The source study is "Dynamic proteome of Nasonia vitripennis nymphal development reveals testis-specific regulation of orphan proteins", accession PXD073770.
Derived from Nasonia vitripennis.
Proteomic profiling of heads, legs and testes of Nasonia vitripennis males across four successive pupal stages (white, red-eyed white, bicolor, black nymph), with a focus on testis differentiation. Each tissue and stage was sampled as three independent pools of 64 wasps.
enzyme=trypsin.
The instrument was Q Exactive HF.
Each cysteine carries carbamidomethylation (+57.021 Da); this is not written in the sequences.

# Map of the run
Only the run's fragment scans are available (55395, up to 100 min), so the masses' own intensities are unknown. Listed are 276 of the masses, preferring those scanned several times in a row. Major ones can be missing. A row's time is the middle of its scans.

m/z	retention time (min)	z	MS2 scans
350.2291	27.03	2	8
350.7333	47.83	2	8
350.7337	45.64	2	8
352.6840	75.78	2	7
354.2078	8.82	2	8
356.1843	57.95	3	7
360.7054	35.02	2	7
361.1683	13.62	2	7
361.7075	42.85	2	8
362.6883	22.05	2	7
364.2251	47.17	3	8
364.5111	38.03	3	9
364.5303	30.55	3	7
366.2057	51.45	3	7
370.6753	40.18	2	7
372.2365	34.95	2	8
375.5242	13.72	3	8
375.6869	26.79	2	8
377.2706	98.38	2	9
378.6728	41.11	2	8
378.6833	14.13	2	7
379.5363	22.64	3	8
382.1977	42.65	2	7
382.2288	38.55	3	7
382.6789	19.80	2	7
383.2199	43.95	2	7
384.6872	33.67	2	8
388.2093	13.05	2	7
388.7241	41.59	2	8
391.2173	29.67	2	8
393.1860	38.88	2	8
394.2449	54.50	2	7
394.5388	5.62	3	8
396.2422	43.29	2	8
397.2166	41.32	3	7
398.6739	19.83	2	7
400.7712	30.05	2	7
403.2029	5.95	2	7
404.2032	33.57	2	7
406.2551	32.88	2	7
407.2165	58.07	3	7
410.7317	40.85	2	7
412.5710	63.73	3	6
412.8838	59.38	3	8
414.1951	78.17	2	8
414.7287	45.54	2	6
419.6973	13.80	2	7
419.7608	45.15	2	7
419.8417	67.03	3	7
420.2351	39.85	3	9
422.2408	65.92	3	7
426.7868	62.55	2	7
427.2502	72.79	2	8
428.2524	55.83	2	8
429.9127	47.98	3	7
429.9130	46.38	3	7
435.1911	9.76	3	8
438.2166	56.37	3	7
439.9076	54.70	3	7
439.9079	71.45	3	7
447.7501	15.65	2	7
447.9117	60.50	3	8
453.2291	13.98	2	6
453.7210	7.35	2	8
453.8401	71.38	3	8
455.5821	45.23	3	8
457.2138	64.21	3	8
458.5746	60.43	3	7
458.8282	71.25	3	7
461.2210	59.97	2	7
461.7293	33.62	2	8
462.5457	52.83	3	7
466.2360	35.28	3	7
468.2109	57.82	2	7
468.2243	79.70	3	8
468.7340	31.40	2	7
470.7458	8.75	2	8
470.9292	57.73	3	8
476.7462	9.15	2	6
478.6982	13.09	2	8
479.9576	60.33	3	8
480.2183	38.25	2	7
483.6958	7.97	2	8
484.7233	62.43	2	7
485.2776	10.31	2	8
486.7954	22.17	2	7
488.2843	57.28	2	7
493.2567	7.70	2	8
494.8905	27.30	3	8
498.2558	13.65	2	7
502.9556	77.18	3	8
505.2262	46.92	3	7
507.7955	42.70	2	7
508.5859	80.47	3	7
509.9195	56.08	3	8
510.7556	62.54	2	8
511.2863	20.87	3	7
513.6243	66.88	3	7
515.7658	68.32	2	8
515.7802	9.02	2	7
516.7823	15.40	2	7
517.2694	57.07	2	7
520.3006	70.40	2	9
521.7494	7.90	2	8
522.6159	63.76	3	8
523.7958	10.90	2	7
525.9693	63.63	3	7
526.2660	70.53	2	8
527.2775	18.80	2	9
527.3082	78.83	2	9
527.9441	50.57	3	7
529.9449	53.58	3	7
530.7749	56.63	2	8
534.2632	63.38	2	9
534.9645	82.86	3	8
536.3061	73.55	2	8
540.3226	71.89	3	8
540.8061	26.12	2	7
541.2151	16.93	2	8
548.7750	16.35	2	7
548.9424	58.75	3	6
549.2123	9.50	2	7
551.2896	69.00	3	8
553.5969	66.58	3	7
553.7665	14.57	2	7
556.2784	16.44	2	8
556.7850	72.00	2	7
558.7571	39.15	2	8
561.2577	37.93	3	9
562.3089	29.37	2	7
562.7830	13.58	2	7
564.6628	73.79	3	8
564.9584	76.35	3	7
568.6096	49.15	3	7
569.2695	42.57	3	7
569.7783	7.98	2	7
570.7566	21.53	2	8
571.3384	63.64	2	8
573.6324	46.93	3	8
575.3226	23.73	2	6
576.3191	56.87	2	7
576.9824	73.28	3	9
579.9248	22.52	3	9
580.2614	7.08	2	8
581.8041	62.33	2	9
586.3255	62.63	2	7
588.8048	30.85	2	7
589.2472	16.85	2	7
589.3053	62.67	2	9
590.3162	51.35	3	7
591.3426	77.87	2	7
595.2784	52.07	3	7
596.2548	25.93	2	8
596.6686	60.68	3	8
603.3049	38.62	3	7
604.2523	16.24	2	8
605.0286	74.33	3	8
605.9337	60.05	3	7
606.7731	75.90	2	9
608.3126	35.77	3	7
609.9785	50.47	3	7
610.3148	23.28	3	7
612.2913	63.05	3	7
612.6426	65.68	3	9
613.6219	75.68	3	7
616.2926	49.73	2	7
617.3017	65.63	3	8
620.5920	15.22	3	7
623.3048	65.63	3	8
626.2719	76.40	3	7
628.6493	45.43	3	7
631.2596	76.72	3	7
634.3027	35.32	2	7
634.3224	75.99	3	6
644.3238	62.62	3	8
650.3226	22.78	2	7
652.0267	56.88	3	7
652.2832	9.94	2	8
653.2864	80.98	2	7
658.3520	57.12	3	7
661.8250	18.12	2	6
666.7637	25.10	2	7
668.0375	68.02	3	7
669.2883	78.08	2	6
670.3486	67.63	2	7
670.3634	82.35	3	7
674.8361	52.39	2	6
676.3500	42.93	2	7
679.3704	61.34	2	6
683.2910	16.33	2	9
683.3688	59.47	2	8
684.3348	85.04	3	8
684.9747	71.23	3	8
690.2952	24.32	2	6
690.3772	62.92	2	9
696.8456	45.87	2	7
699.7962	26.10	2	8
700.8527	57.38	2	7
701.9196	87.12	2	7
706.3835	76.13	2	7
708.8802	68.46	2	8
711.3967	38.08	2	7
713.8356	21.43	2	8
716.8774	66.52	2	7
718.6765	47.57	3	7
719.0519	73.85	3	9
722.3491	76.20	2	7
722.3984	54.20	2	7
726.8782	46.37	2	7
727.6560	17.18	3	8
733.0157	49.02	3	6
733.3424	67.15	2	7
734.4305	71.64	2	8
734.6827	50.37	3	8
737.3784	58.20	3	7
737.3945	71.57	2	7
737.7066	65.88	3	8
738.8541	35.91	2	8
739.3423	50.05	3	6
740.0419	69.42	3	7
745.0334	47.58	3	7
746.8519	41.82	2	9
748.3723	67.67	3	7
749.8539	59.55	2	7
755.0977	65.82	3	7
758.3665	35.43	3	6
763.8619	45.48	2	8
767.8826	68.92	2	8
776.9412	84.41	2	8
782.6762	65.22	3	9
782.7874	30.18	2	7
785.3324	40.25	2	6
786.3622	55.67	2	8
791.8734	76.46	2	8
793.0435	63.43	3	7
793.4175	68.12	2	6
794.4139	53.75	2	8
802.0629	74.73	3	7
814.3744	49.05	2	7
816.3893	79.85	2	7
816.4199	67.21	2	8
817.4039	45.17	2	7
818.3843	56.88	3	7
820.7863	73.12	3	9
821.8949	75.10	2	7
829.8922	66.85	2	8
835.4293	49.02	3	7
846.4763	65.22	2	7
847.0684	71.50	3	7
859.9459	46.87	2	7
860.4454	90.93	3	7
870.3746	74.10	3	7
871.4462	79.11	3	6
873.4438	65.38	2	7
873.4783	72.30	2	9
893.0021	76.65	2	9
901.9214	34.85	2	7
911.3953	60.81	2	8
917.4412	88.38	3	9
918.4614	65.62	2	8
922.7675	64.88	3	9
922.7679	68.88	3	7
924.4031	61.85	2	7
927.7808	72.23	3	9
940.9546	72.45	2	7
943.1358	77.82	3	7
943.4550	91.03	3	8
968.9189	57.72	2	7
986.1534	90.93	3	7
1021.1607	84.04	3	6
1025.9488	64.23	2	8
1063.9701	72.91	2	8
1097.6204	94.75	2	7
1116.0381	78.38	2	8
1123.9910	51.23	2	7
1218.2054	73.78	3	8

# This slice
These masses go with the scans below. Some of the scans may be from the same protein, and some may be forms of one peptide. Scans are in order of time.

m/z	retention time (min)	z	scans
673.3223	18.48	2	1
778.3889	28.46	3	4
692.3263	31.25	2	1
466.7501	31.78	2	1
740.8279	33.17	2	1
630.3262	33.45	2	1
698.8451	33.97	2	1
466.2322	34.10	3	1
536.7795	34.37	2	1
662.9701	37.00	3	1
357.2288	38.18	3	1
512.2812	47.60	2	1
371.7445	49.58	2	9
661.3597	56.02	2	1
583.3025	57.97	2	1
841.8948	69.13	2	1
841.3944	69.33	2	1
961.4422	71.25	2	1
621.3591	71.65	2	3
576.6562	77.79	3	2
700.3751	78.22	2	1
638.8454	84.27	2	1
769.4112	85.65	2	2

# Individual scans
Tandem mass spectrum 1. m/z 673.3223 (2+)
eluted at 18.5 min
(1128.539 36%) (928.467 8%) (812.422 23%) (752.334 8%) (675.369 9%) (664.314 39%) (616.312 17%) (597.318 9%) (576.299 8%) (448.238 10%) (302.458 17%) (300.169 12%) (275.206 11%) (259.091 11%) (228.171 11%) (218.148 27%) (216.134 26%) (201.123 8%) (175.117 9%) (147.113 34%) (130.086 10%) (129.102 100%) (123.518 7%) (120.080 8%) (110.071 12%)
Candidate sequences:
1) EEFQHVQTEAK: 99%
Source protein: DUF4729 domain-containing protein (100679314, A0A7M7GH38)
Peak assignments:
147.113  y1
218.148  y2
448.238  y4
576.299  y5
675.369  y6
812.422  y7
259.091  b2
129.102  y1-H2O
130.086  y1-NH3
201.123  y2-NH3
752.334  b6-H2O
664.314  precursor-H2O++
110.071  H immonium
120.080  F immonium

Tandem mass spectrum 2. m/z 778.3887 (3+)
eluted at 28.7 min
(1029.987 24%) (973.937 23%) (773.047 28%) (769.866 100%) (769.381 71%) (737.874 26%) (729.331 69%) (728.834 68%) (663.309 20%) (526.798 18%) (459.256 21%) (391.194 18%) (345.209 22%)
Candidate sequences: none found

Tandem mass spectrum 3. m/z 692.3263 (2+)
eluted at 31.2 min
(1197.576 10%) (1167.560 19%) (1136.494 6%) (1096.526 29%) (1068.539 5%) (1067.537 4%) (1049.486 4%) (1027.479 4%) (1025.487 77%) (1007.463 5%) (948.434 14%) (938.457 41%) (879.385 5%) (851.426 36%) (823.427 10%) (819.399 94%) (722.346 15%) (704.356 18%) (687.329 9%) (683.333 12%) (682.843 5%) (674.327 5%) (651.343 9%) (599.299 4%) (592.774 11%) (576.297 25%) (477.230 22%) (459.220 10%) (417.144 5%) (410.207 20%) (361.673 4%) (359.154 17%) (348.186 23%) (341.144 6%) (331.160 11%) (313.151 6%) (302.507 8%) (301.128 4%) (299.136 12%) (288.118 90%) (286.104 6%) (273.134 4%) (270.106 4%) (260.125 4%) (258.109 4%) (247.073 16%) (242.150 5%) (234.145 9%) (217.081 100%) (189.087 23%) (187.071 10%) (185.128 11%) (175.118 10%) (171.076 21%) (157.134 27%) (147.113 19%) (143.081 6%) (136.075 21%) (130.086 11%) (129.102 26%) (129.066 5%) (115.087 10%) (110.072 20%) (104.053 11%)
Candidate sequences:
1) TDAASSFQVENSK: 99%
Source protein: Phosphoribosylformylglycinamidine synthase (A0A7M7QV66)
Peak assignments:
147.113  y1
234.145  y2
348.186  y3
477.230  y4
576.297  y5
704.356  y6
851.426  y7
938.457  y8
1025.487  y9
1096.526  y10
1167.560  y11
217.081  b2
288.118  b3
359.154  b4
129.102  y1-H2O
130.086  y1-NH3
331.160  y3-NH3
459.220  y4-H2O
687.329  y6-NH3
270.106  b3-H2O
341.144  b4-H2O
189.087  a2
260.125  a3
115.087  internal AA-CO
143.081  internal AA
187.071  internal DA
258.109  internal DAA
Probably mixed in: MDSTEPPYSEAR [z=2] - y1 175.118, b2 247.073, y6 722.346, y7 819.399, y8 948.434, y9 1049.486

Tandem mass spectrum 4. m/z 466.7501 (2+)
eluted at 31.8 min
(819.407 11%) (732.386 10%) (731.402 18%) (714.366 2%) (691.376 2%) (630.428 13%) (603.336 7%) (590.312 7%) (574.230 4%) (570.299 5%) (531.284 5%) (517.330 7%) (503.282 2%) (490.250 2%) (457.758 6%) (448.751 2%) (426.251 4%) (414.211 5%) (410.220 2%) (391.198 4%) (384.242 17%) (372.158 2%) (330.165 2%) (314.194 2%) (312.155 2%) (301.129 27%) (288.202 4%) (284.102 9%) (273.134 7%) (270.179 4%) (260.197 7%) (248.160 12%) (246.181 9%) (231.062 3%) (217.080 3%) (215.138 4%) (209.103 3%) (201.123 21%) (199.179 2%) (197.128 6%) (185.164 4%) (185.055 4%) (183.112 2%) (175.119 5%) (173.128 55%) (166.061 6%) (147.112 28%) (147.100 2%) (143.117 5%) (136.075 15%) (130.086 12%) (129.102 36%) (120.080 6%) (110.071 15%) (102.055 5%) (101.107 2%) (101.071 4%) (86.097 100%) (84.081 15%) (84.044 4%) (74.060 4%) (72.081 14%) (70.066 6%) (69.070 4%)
Candidate sequences:
1) ISELEDVK: 98%
Source protein: Phosphoribosylformylglycinamidine synthase (A0A7M7QV66)
Peak assignments:
147.112  y1
246.181  y2
490.250  y4
603.336  y5
819.407  y7
201.123  b2
330.165  b3
129.102  y1-H2O
130.086  y1-NH3
714.366  y6-H2O
183.112  b2-H2O
312.155  b3-H2O
173.128  a2
217.080  internal SE
72.081  V immonium
84.044  E-H2O immonium
84.081  K-NH3 immonium
86.097  L/I immonium
101.107  K immonium
102.055  E immonium

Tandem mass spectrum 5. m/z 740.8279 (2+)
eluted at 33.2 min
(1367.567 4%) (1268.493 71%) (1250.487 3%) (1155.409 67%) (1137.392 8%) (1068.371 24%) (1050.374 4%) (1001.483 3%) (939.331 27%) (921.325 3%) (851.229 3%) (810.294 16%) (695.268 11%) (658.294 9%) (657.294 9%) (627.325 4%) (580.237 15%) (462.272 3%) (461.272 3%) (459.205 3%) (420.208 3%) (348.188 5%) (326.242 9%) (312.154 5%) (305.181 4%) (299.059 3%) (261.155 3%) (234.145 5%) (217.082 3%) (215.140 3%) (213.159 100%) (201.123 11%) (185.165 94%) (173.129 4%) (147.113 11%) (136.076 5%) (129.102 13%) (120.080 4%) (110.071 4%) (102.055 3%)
Candidate sequences:
1) IVLSEEDDCDASK: 99%
Source protein: Phosphoribosylformylglycinamidine synthase (A0A7M7QV66)
Peak assignments:
147.113  y1
234.145  y2
305.181  y3
420.208  y4
580.237  y5
695.268  y6
810.294  y7
939.331  y8
1068.371  y9
1155.409  y10
1268.493  y11
1367.567  y12
213.159  b2
326.242  b3
129.102  y1-H2O
921.325  y8-H2O
1050.374  y9-H2O
1137.392  y10-H2O
1250.487  y11-H2O
185.165  a2
173.129  internal LS-CO
201.123  internal LS
217.082  internal SE
459.205  internal LSEE
102.055  E immonium

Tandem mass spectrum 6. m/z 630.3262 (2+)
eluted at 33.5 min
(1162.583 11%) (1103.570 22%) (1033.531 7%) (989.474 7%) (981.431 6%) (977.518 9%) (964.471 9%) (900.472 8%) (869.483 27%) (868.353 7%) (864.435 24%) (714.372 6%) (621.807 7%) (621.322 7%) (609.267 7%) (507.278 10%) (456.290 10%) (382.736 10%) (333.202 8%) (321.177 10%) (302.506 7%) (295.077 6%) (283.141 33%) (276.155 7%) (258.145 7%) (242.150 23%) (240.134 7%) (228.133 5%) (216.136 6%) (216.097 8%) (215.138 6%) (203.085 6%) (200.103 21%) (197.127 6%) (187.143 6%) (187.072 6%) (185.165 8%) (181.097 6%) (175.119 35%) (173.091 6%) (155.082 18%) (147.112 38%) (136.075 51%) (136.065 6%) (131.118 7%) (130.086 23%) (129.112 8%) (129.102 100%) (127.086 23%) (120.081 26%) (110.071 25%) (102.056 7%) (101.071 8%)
Candidate sequences:
1) PGQLEEVSVSSK: 99%
Source protein: peptide-methionine (S)-S-oxide reductase (A0A7M7Q0Q4)
Peak assignments:
147.112  y1
321.177  y3
507.278  y5
864.435  y8
977.518  y9
1162.583  y11
155.082  b2
283.141  b3
129.102  y1-H2O
130.086  y1-NH3
216.136  y2-H2O
127.086  a2
621.322  precursor-H2O++
621.807  precursor-NH3++
101.071  Q immonium
102.056  E immonium

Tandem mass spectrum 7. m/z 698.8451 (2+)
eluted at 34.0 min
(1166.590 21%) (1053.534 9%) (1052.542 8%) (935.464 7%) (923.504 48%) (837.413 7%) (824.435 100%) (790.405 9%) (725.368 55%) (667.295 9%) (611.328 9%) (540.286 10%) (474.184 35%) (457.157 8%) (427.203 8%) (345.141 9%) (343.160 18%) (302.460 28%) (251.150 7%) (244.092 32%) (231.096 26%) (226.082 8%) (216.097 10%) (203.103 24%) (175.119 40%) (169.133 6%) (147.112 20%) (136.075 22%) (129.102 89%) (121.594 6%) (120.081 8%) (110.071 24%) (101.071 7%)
Candidate sequences:
1) TENEVVNALHDR: 99%
Source protein: Phosphoribosylformylglycinamidine synthase (A0A7M7QV66)
Peak assignments:
175.119  y1
427.203  y3
540.286  y4
611.328  y5
725.368  y6
824.435  y7
923.504  y8
1052.542  y9
1166.590  y10
231.096  b2
345.141  b3
474.184  b4
457.157  b4-NH3
203.103  a2
216.097  internal EN-CO
226.082  internal EN-H2O
244.092  internal EN
251.150  internal LH
343.160  internal NEV
110.071  H immonium

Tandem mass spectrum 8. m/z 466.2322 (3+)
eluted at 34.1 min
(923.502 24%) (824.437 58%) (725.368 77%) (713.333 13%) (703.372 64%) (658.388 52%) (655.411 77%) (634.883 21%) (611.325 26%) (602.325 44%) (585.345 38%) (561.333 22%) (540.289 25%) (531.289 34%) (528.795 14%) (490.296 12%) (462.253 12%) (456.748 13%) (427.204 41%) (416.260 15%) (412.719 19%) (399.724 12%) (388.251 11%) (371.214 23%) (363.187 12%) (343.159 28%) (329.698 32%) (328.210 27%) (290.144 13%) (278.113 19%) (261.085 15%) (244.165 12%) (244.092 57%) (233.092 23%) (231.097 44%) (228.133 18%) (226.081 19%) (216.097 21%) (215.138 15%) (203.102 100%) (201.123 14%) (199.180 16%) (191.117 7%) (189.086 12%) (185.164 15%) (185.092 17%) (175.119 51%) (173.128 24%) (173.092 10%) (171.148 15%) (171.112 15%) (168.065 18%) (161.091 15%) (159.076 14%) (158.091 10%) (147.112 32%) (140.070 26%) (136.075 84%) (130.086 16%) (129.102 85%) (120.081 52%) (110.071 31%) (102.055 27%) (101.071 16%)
Same neutral mass as scan 7, at another charge and at about the same time. The peaks in common include scan 7's b2, y1, y3, y4, y5, y6, y7 and y8.
Candidate sequences:
1) TENEVVNALHDR: 99%
Source protein: Phosphoribosylformylglycinamidine synthase (A0A7M7QV66)
Peak assignments:
175.119  y1
290.144  y2
427.204  y3
540.289  y4
611.325  y5
725.368  y6
363.187  y6++
824.437  y7
412.719  y7++
923.502  y8
462.253  y8++
231.097  b2
158.091  y1-NH3
203.102  a2
343.159  internal NEV
102.055  E immonium
110.071  H immonium

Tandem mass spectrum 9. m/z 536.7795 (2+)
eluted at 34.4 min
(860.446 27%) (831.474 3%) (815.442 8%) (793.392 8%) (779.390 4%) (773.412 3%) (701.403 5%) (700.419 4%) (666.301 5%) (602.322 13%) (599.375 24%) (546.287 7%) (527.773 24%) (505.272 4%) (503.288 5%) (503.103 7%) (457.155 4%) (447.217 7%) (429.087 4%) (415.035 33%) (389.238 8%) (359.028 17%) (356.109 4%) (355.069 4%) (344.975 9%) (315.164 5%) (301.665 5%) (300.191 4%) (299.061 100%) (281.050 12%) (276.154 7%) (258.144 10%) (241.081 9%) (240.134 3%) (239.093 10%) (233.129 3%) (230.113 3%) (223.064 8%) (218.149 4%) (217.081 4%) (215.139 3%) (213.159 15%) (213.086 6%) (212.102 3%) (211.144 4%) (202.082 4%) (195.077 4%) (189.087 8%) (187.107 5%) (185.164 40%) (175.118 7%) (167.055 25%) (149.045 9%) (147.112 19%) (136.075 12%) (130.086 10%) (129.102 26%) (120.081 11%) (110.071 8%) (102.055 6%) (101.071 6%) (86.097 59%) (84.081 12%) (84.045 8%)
Candidate sequences:
1) QEDTPLLEK: 99%
Source protein: Phosphoribosylformylglycinamidine synthase (A0A7M7QV66)
Peak assignments:
147.112  y1
276.154  y2
389.238  y3
599.375  y5
300.191  y5++
700.419  y6
815.442  y7
129.102  y1-H2O
130.086  y1-NH3
258.144  y2-H2O
241.081  b2-NH3
356.109  b3-NH3
457.155  b4-NH3
666.301  b6-H2O
779.390  b7-H2O
101.071  a1
230.113  a2
527.773  precursor-H2O++
84.045  E-H2O immonium
84.081  K-NH3 immonium
86.097  L/I immonium
102.055  E immonium
Probably mixed in: IVSNLVNDAK [z=2] - b2 213.159, y2 218.149, y4 447.217, y5 546.287, y7 773.412, y8 860.446

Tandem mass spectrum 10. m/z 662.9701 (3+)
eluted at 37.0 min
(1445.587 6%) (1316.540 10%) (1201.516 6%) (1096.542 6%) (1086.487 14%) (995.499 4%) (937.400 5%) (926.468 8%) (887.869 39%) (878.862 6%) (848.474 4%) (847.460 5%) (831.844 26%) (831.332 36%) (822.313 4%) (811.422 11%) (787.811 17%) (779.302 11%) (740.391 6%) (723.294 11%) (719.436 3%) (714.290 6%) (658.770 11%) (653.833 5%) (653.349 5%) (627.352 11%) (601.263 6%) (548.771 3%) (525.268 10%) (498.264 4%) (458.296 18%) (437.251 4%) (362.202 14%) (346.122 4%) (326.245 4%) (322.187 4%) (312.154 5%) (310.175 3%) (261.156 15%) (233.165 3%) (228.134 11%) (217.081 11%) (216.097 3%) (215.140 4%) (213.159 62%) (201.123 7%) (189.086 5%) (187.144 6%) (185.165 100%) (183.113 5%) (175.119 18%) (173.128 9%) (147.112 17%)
Against scan 5, the neutral mass is about 506.25 Da heavier. Recurring here: that scan's b2, b3 and y1. Shifted by that mass: scan 5's y2 to 740.391 (y6 here), y3 to 811.422 (y7 here), y4 to 926.468 (y8 here), y5 to 1086.487 (y9 here), y6 to 1201.516 (y10 here).
Candidate sequences:
1) IVLSEEDDCDASKYTNK: 99%
Source protein: Phosphoribosylformylglycinamidine synthase (A0A7M7QV66)
Peak assignments:
147.112  y1
261.156  y2
362.202  y3
525.268  y4
653.349  y5
740.391  y6
811.422  y7
926.468  y8
1086.487  y9
1201.516  y10
601.263  y10++
1316.540  y11
658.770  y11++
1445.587  y12
723.294  y12++
787.811  y13++
831.332  y14++
887.869  y15++
937.400  y16++
213.159  b2
326.245  b3
714.290  y12-H2O++
779.302  y13-NH3++
822.313  y14-H2O++
878.862  y15-H2O++
185.165  a2
173.128  internal LS-CO
183.113  internal LS-H2O
189.086  internal SE-CO
201.123  internal LS
216.097  internal TN
217.081  internal SE
346.122  internal SEE

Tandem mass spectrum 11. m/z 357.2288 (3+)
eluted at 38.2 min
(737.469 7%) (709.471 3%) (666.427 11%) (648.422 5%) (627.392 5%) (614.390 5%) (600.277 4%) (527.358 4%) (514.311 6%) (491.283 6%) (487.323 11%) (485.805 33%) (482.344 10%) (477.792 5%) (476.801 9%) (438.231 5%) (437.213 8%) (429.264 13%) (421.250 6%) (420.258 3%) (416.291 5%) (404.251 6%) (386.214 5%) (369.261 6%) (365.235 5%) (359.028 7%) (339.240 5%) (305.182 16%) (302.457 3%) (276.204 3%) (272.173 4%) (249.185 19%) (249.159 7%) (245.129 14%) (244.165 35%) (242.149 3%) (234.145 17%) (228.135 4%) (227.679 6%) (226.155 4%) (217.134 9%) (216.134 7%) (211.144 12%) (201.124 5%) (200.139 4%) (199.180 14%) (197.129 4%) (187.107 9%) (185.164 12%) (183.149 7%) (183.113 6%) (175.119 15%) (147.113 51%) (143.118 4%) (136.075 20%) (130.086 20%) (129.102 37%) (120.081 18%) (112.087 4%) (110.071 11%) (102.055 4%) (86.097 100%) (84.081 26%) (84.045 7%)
Candidate sequences:
1) VLRLPSVASK: 99%
Source protein: Phosphoribosylformylglycinamidine synthase (A0A7M7QV66)
Peak assignments:
147.113  y1
234.145  y2
305.182  y3
404.251  y4
491.283  y5
429.264  y8++
485.805  y9++
369.261  b3
482.344  b4
666.427  b6
129.102  y1-H2O
130.086  y1-NH3
216.134  y2-H2O
420.258  y8-H2O++
476.801  y9-H2O++
648.422  b6-H2O
185.164  a2
183.149  internal LP-CO
187.107  internal SV
211.144  internal LP
84.081  K-NH3 immonium
86.097  L/I immonium
112.087  R-NH3 immonium

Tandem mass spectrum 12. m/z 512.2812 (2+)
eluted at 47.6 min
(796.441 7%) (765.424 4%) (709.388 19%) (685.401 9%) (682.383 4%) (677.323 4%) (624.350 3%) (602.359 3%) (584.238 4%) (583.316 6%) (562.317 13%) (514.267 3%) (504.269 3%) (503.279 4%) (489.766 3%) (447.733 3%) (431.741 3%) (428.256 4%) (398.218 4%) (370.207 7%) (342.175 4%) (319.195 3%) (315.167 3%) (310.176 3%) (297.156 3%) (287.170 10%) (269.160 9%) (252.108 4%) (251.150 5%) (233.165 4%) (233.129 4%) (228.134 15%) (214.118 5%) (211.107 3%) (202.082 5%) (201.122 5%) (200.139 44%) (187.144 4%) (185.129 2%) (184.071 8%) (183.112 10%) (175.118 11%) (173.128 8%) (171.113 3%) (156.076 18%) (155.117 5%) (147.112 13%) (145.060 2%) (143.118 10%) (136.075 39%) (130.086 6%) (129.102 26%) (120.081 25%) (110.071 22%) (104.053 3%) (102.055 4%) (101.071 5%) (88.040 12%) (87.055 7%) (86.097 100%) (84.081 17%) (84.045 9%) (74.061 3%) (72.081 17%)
Candidate sequences:
1) NLNVNVTIH: 99%
Source protein: DUF4729 domain-containing protein (100679314, A0A7M7GH38)
Peak assignments:
156.076  y1
269.160  y2
370.207  y3
583.316  y5
682.383  y6
228.134  b2
342.175  b3
251.150  y2-H2O
211.107  b2-NH3
87.055  a1
200.139  a2
503.279  precursor-H2O++
173.128  internal VT-CO
183.112  internal VT-H2O
201.122  internal VT
214.118  internal NV
72.081  V immonium
74.061  T immonium
86.097  L/I immonium
110.071  H immonium
Probably mixed in: GSGLFGSVTAK [z=2] - b2 145.060, y1 147.112, b3 202.082, b4 315.167, y3 319.195, y6 562.317, y7 709.388

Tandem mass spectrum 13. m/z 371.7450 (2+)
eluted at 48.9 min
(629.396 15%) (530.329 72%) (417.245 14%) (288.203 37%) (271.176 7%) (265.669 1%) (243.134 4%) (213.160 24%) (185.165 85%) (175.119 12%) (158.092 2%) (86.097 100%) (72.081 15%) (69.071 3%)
Candidate sequences: none found

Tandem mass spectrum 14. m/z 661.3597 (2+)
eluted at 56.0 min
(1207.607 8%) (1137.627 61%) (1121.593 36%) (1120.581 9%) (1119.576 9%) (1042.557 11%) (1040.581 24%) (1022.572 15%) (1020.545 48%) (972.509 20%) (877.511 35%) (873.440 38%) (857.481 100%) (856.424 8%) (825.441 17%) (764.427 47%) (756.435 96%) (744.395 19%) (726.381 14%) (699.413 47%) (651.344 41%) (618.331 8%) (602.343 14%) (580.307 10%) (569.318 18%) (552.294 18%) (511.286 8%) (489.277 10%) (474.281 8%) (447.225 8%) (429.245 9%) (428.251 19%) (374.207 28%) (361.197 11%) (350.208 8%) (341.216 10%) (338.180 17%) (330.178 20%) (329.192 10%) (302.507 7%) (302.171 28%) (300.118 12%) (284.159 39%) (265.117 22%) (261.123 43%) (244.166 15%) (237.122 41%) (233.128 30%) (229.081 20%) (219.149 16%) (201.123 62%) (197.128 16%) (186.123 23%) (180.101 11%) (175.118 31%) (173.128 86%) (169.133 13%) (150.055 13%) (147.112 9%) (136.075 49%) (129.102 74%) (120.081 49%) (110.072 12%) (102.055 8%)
Candidate sequences:
1) SLTYTGPINSLR: 99%
Source protein: DUF4729 domain-containing protein (100679314, A0A7M7GH38)
Peak assignments:
175.118  y1
489.277  y4
699.413  y6
350.208  y6++
756.435  y7
857.481  y8
429.245  y8++
1020.545  y9
1121.593  y10
201.123  b2
302.171  b3
552.294  y10-H2O++
284.159  b3-H2O
447.225  b4-H2O
173.128  a2
237.122  internal TY-CO
265.117  internal TY
428.251  internal INSL
136.075  Y immonium
Probably mixed in: GKPYLIALEYR [z=2] - b2 186.123, y2 338.180, y4 580.307, y5 651.344, y6 764.427, y7 877.511, y8 1040.581, y9 1137.627

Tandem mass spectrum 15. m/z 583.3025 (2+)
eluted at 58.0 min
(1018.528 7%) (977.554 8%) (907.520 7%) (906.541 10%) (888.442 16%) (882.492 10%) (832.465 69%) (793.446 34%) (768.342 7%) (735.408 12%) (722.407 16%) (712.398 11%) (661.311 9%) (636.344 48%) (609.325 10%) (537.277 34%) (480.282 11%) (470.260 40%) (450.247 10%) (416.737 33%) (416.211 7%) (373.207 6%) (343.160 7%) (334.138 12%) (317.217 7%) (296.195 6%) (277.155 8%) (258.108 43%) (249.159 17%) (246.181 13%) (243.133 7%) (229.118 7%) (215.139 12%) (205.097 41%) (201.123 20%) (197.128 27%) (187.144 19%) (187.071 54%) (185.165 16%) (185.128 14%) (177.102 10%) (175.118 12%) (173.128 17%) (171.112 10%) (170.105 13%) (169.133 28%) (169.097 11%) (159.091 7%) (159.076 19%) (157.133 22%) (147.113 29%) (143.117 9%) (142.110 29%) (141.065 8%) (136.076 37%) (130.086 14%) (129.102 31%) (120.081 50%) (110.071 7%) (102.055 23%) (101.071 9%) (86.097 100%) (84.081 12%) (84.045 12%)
Candidate sequences:
1) FGEPVVSGFAR: 99%
Source protein: Phosphoribosylformylglycinamidine synthase (A0A7M7QV66)
Peak assignments:
175.118  y1
450.247  y4
537.277  y5
636.344  y6
735.408  y7
832.465  y8
416.737  y8++
1018.528  y10
205.097  b2
334.138  b3
177.102  a2
296.195  internal PVV
84.045  E-H2O immonium
102.055  E immonium
120.081  F immonium

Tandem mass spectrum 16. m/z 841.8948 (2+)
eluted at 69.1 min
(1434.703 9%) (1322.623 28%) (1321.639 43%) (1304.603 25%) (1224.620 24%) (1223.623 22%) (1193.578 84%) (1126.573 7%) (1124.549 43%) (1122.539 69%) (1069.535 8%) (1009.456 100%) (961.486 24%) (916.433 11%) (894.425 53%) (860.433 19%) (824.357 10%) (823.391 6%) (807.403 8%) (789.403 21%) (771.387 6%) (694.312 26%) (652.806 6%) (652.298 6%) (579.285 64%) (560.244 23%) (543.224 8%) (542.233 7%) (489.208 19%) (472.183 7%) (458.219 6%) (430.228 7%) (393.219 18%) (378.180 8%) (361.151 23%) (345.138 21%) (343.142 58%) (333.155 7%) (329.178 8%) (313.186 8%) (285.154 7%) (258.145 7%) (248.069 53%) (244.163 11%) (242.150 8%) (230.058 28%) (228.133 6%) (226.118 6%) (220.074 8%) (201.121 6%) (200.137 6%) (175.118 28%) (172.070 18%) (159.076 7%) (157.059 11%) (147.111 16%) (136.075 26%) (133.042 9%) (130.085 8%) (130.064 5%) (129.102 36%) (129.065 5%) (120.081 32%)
Candidate sequences:
1) CSIQAIDSIDGEAFR via the M+1 peak: 99%
Source protein: DUF4729 domain-containing protein (100679314, A0A7M7GH38)
Peak assignments:
175.118  y1
393.219  y3
579.285  y5
694.312  y6
807.403  y7
894.425  y8
1009.456  y9
1122.539  y10
1193.578  y11
1321.639  y12
1434.703  y13
248.069  b2
361.151  b3
489.208  b4
560.244  b5
1304.603  y12-NH3
652.806  y12-NH3++
230.058  b2-H2O
343.142  b3-H2O
472.183  b4-NH3
542.233  b5-H2O
543.224  b5-NH3
133.042  a1
220.074  a2
333.155  a3
201.121  internal SI
242.150  internal IQ
313.186  internal IQA
329.178  internal SIQ
120.081  F immonium

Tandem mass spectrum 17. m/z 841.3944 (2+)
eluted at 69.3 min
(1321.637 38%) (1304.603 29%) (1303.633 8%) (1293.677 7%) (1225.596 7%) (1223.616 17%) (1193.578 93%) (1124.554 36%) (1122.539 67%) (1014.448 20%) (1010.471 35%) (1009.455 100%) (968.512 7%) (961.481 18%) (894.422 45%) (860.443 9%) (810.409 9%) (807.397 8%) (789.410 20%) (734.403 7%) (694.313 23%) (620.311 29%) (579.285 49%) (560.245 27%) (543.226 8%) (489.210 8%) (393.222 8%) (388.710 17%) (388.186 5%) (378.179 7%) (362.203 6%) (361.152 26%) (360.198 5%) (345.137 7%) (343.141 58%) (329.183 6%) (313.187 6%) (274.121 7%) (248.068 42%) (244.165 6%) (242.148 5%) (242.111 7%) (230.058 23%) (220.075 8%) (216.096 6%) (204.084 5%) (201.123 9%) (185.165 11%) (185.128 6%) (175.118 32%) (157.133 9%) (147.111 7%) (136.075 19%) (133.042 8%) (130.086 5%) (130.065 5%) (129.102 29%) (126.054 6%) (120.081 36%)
Candidate sequences:
1) CSIQAIDSIDGEAFR: 99%
Source protein: DUF4729 domain-containing protein (100679314, A0A7M7GH38)
Peak assignments:
175.118  y1
393.222  y3
579.285  y5
694.313  y6
807.397  y7
894.422  y8
1009.455  y9
1122.539  y10
1193.578  y11
1321.637  y12
248.068  b2
361.152  b3
489.210  b4
560.245  b5
1303.633  y12-H2O
1304.603  y12-NH3
230.058  b2-H2O
343.141  b3-H2O
543.226  b5-NH3
133.042  a1
220.075  a2
157.133  internal AI-CO
185.128  internal AI
201.123  internal SI
242.148  internal IQ
313.187  internal IQA
329.183  internal SIQ
120.081  F immonium
Probably mixed in: ASADIVYTAGIDDTLR [z=2] - b4 345.137, y7 789.410, y8 860.443, y10 1124.554, y11 1223.616

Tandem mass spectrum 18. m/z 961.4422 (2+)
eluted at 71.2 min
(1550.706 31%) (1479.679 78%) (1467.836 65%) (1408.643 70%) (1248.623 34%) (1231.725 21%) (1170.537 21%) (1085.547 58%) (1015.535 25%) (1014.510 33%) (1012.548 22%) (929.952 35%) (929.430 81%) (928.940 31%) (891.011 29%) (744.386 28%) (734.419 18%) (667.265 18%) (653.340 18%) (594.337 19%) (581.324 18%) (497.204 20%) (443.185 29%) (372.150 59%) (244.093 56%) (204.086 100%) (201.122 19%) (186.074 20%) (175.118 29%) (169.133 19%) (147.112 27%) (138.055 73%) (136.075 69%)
Candidate sequences:
1) NEQAACYAAQAYGYLTK: 99%
Source protein: 2-hydroxyacyl-CoA lyase (100123260, A0A7M7G927)
Peak assignments:
147.112  y1
581.324  y5
744.386  y6
1014.510  y9
1085.547  y10
1248.623  y11
1408.643  y12
1479.679  y13
1550.706  y14
244.093  b2
372.150  b3
443.185  b4
497.204  b5-NH3
136.075  Y immonium

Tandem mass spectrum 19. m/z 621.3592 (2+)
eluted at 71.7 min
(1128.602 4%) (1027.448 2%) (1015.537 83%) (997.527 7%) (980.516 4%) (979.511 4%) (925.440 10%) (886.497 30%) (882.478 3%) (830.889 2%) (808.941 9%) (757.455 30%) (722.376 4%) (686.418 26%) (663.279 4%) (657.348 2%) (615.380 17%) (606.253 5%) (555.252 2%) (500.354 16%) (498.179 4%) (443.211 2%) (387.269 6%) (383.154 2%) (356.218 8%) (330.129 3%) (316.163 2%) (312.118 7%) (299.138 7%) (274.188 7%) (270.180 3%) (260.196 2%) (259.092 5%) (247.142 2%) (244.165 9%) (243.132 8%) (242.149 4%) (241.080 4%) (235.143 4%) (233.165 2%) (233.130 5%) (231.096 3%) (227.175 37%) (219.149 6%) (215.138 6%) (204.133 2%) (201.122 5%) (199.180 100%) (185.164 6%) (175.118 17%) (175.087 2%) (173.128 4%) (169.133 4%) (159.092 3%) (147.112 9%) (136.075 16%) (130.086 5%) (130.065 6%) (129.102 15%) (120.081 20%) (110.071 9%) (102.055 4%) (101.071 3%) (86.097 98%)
Candidate sequences:
1) LIEEAADLIVR: 99%
Source protein: 2-hydroxyacyl-CoA lyase (100123260, A0A7M7G927)
Peak assignments:
175.118  y1
274.188  y2
387.269  y3
500.354  y4
615.380  y5
686.418  y6
757.455  y7
886.497  y8
1015.537  y9
227.175  b2
356.218  b3
997.527  y9-H2O
199.180  a2
215.138  internal IE-CO
231.096  internal EE-CO
241.080  internal EE-H2O
243.132  internal IE
259.092  internal EE
312.118  internal EEA-H2O
330.129  internal EEA
443.211  internal IEEA
86.097  L/I immonium
102.055  E immonium

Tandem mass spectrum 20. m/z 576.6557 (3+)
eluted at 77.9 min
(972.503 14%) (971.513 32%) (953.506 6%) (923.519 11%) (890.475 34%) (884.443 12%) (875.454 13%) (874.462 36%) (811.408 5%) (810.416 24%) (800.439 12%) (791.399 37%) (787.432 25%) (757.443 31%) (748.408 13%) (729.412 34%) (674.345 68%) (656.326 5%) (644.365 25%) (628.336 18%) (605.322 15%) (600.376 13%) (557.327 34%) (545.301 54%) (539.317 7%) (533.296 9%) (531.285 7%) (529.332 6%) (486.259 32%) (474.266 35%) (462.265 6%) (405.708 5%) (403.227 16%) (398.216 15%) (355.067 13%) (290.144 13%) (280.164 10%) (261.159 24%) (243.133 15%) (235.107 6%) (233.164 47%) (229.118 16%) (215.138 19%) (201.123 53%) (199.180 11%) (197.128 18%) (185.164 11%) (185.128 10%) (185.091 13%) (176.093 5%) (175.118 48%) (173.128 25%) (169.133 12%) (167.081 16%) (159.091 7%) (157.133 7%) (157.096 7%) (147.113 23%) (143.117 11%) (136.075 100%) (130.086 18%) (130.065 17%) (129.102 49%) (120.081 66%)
Candidate sequences:
1) SIKLDSIPSIEAALDR: 99%
Source protein: Phosphoribosylformylglycinamidine synthase (A0A7M7QV66)
Peak assignments:
175.118  y1
290.144  y2
403.227  y3
474.266  y4
545.301  y5
674.345  y6
787.432  y7
874.462  y8
971.513  y9
486.259  y9++
201.123  b2
557.327  b5
644.365  b6
757.443  b7
953.506  y9-H2O
539.317  b5-H2O
923.519  b9-H2O
462.265  b9-H2O++
173.128  a2
529.332  a5
157.096  internal PS-CO
157.133  internal AL-CO
167.081  internal PS-H2O
185.091  internal PS
185.128  internal AL
215.138  internal IE-CO
229.118  internal LD
243.133  internal IE

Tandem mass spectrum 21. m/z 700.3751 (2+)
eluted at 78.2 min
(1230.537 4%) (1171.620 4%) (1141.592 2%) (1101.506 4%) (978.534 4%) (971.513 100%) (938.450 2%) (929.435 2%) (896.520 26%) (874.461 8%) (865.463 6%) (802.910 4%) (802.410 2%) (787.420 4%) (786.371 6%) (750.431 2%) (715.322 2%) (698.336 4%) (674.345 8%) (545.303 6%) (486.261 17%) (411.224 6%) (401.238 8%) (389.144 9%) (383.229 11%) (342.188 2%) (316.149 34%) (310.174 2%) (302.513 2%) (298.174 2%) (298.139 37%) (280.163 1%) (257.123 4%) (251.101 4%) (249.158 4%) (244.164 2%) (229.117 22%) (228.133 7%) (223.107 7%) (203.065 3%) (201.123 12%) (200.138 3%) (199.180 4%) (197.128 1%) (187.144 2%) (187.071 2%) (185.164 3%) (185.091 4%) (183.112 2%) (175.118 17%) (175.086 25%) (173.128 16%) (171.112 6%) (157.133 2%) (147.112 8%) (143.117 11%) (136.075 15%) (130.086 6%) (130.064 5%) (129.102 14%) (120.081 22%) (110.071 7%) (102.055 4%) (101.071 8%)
Relative to scan 20, this peptide measures about 328.21 Da lighter. Shared peaks include that scan's y1, y5, y6, y8, y9 and y9++. Moved by the same mass: scan 20's b5 to 229.117 (b2 here), b6 to 316.149 (b3 here).
Candidate sequences:
1) LDSIPSIEAALDR: 99%
Source protein: Phosphoribosylformylglycinamidine synthase (A0A7M7QV66)
Peak assignments:
175.118  y1
545.303  y5
674.345  y6
874.461  y8
971.513  y9
486.261  y9++
1171.620  y11
229.117  b2
316.149  b3
298.139  b3-H2O
411.224  b4-H2O
201.123  a2
185.091  internal PS
203.065  internal DS
280.163  internal SIP-H2O
298.174  internal SIP
102.055  E immonium

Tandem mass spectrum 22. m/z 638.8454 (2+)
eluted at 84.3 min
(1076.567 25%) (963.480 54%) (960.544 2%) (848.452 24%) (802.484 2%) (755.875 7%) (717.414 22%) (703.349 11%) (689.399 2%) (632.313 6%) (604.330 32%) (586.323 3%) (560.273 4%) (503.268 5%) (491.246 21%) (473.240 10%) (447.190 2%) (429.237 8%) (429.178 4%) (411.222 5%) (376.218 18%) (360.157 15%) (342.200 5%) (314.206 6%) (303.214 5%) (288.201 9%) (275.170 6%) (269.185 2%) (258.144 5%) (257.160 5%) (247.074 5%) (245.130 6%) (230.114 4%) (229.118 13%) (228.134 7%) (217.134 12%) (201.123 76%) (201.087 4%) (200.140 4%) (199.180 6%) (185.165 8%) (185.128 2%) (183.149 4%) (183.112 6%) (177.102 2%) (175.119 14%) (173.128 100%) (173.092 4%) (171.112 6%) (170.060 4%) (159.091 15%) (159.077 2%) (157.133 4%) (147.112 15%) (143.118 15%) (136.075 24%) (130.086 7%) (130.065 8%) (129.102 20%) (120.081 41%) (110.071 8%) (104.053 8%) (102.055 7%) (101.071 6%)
Candidate sequences:
1) SLIDMIIDTQK: 99%
Source protein: Phosphoribosylformylglycinamidine synthase (A0A7M7QV66)
Peak assignments:
147.112  y1
275.170  y2
376.218  y3
491.246  y4
604.330  y5
717.414  y6
848.452  y7
963.480  y8
1076.567  y9
201.123  b2
314.206  b3
429.237  b4
560.273  b5
129.102  y1-H2O
130.086  y1-NH3
257.160  y2-H2O
258.144  y2-NH3
473.240  y4-H2O
586.323  y5-H2O
183.112  b2-H2O
411.222  b4-H2O
173.128  a2
229.118  internal ID
230.114  internal TQ
245.130  internal MI
247.074  internal DM
342.200  internal LID
360.157  internal IDM
101.071  Q immonium
104.053  M immonium

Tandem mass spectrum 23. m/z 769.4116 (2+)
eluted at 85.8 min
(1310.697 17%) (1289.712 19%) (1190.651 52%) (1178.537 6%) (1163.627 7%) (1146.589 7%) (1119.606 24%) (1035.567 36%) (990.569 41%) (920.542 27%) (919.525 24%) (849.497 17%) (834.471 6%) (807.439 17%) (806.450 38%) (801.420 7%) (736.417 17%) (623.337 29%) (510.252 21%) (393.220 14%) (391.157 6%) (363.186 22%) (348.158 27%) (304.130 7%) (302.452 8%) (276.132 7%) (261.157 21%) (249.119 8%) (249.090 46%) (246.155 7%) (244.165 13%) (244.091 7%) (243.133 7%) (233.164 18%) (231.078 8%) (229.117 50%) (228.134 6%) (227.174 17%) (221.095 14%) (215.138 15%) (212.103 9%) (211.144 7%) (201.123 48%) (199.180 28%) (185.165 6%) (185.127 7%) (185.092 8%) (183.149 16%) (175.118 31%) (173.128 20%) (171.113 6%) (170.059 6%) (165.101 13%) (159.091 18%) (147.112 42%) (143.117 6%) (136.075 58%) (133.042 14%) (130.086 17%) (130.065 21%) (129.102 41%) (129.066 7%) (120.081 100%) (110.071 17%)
Candidate sequences:
1) M[Oxidation]TVAEALSNLVFAR: 90%
Source protein: Phosphoribosylformylglycinamidine synthase (A0A7M7QV66)
Peak assignments:
175.118  y1
246.155  y2
393.220  y3
806.450  y7
919.525  y8
990.569  y9
1119.606  y10
1190.651  y11
1289.712  y12
249.090  b2
348.158  b3
185.092  b2-CH4SO
231.078  b2-H2O
221.095  a2
120.081  F immonium
Probably mixed in: VEFQDALILFSEK [z=2] - y1 147.112, b2 229.117, y3 363.186, y4 510.252, y5 623.337, y6 736.417, y8 920.542, y9 1035.567, y10 1163.627, y11 1310.697

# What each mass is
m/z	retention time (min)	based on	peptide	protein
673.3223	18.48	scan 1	EEFQHVQTEAK	DUF4729 domain-containing protein (A0A7M7GH38)
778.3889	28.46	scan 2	unlabelled	-
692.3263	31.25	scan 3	TDAASSFQVENSK	Phosphoribosylformylglycinamidine synthase (A0A7M7QV66)
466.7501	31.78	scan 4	ISELEDVK	Phosphoribosylformylglycinamidine synthase (A0A7M7QV66)
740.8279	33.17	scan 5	IVLSEEDDCDASK	Phosphoribosylformylglycinamidine synthase (A0A7M7QV66)
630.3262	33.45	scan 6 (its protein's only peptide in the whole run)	PGQLEEVSVSSK	peptide-methionine (S)-S-oxide reductase (A0A7M7Q0Q4) (rests on one peptide)
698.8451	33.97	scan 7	TENEVVNALHDR	Phosphoribosylformylglycinamidine synthase (A0A7M7QV66)
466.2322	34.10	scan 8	TENEVVNALHDR	Phosphoribosylformylglycinamidine synthase (A0A7M7QV66)
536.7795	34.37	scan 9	QEDTPLLEK	Phosphoribosylformylglycinamidine synthase (A0A7M7QV66)
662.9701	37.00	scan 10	IVLSEEDDCDASKYTNK	Phosphoribosylformylglycinamidine synthase (A0A7M7QV66)
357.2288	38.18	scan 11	VLRLPSVASK	Phosphoribosylformylglycinamidine synthase (A0A7M7QV66)
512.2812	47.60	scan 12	NLNVNVTIH	DUF4729 domain-containing protein (A0A7M7GH38)
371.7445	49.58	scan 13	unlabelled	-
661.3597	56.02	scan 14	SLTYTGPINSLR	DUF4729 domain-containing protein (A0A7M7GH38)
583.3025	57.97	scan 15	FGEPVVSGFAR	Phosphoribosylformylglycinamidine synthase (A0A7M7QV66)
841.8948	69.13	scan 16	CSIQAIDSIDGEAFR via the M+1 peak	DUF4729 domain-containing protein (A0A7M7GH38)
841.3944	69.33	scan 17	CSIQAIDSIDGEAFR	DUF4729 domain-containing protein (A0A7M7GH38)
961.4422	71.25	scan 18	NEQAACYAAQAYGYLTK	2-hydroxyacyl-CoA lyase (A0A7M7G927)
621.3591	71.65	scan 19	LIEEAADLIVR	2-hydroxyacyl-CoA lyase (A0A7M7G927)
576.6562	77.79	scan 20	SIKLDSIPSIEAALDR	Phosphoribosylformylglycinamidine synthase (A0A7M7QV66)
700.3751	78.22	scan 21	LDSIPSIEAALDR	Phosphoribosylformylglycinamidine synthase (A0A7M7QV66)
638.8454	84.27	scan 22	SLIDMIIDTQK	Phosphoribosylformylglycinamidine synthase (A0A7M7QV66)
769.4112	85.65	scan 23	M[Oxidation]TVAEALSNLVFAR	Phosphoribosylformylglycinamidine synthase (A0A7M7QV66)

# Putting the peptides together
- Scans 1, 12, 14, 16 and 17: 4 peptides of DUF4729 domain-containing protein (100679314, A0A7M7GH38). These scans cover residues 219-229, 396-422 and 453-461 of its 461 residues.
- Scans 3, 4, 5, 7, 8, 9, 10, 11, 15, 20, 21, 22 and 23: 12 peptides of Phosphoribosylformylglycinamidine synthase (A0A7M7QV66). These scans cover residues 131-142, 243-253, 283-295, 394-404, 567-575, 596-612, 649-674 and 739-760 of its 1324 residues.
- Scans 18 and 19: 2 peptides of 2-hydroxyacyl-CoA lyase (100123260, A0A7M7G927). These scans cover residues 49-65 and 192-202 of its 568 residues.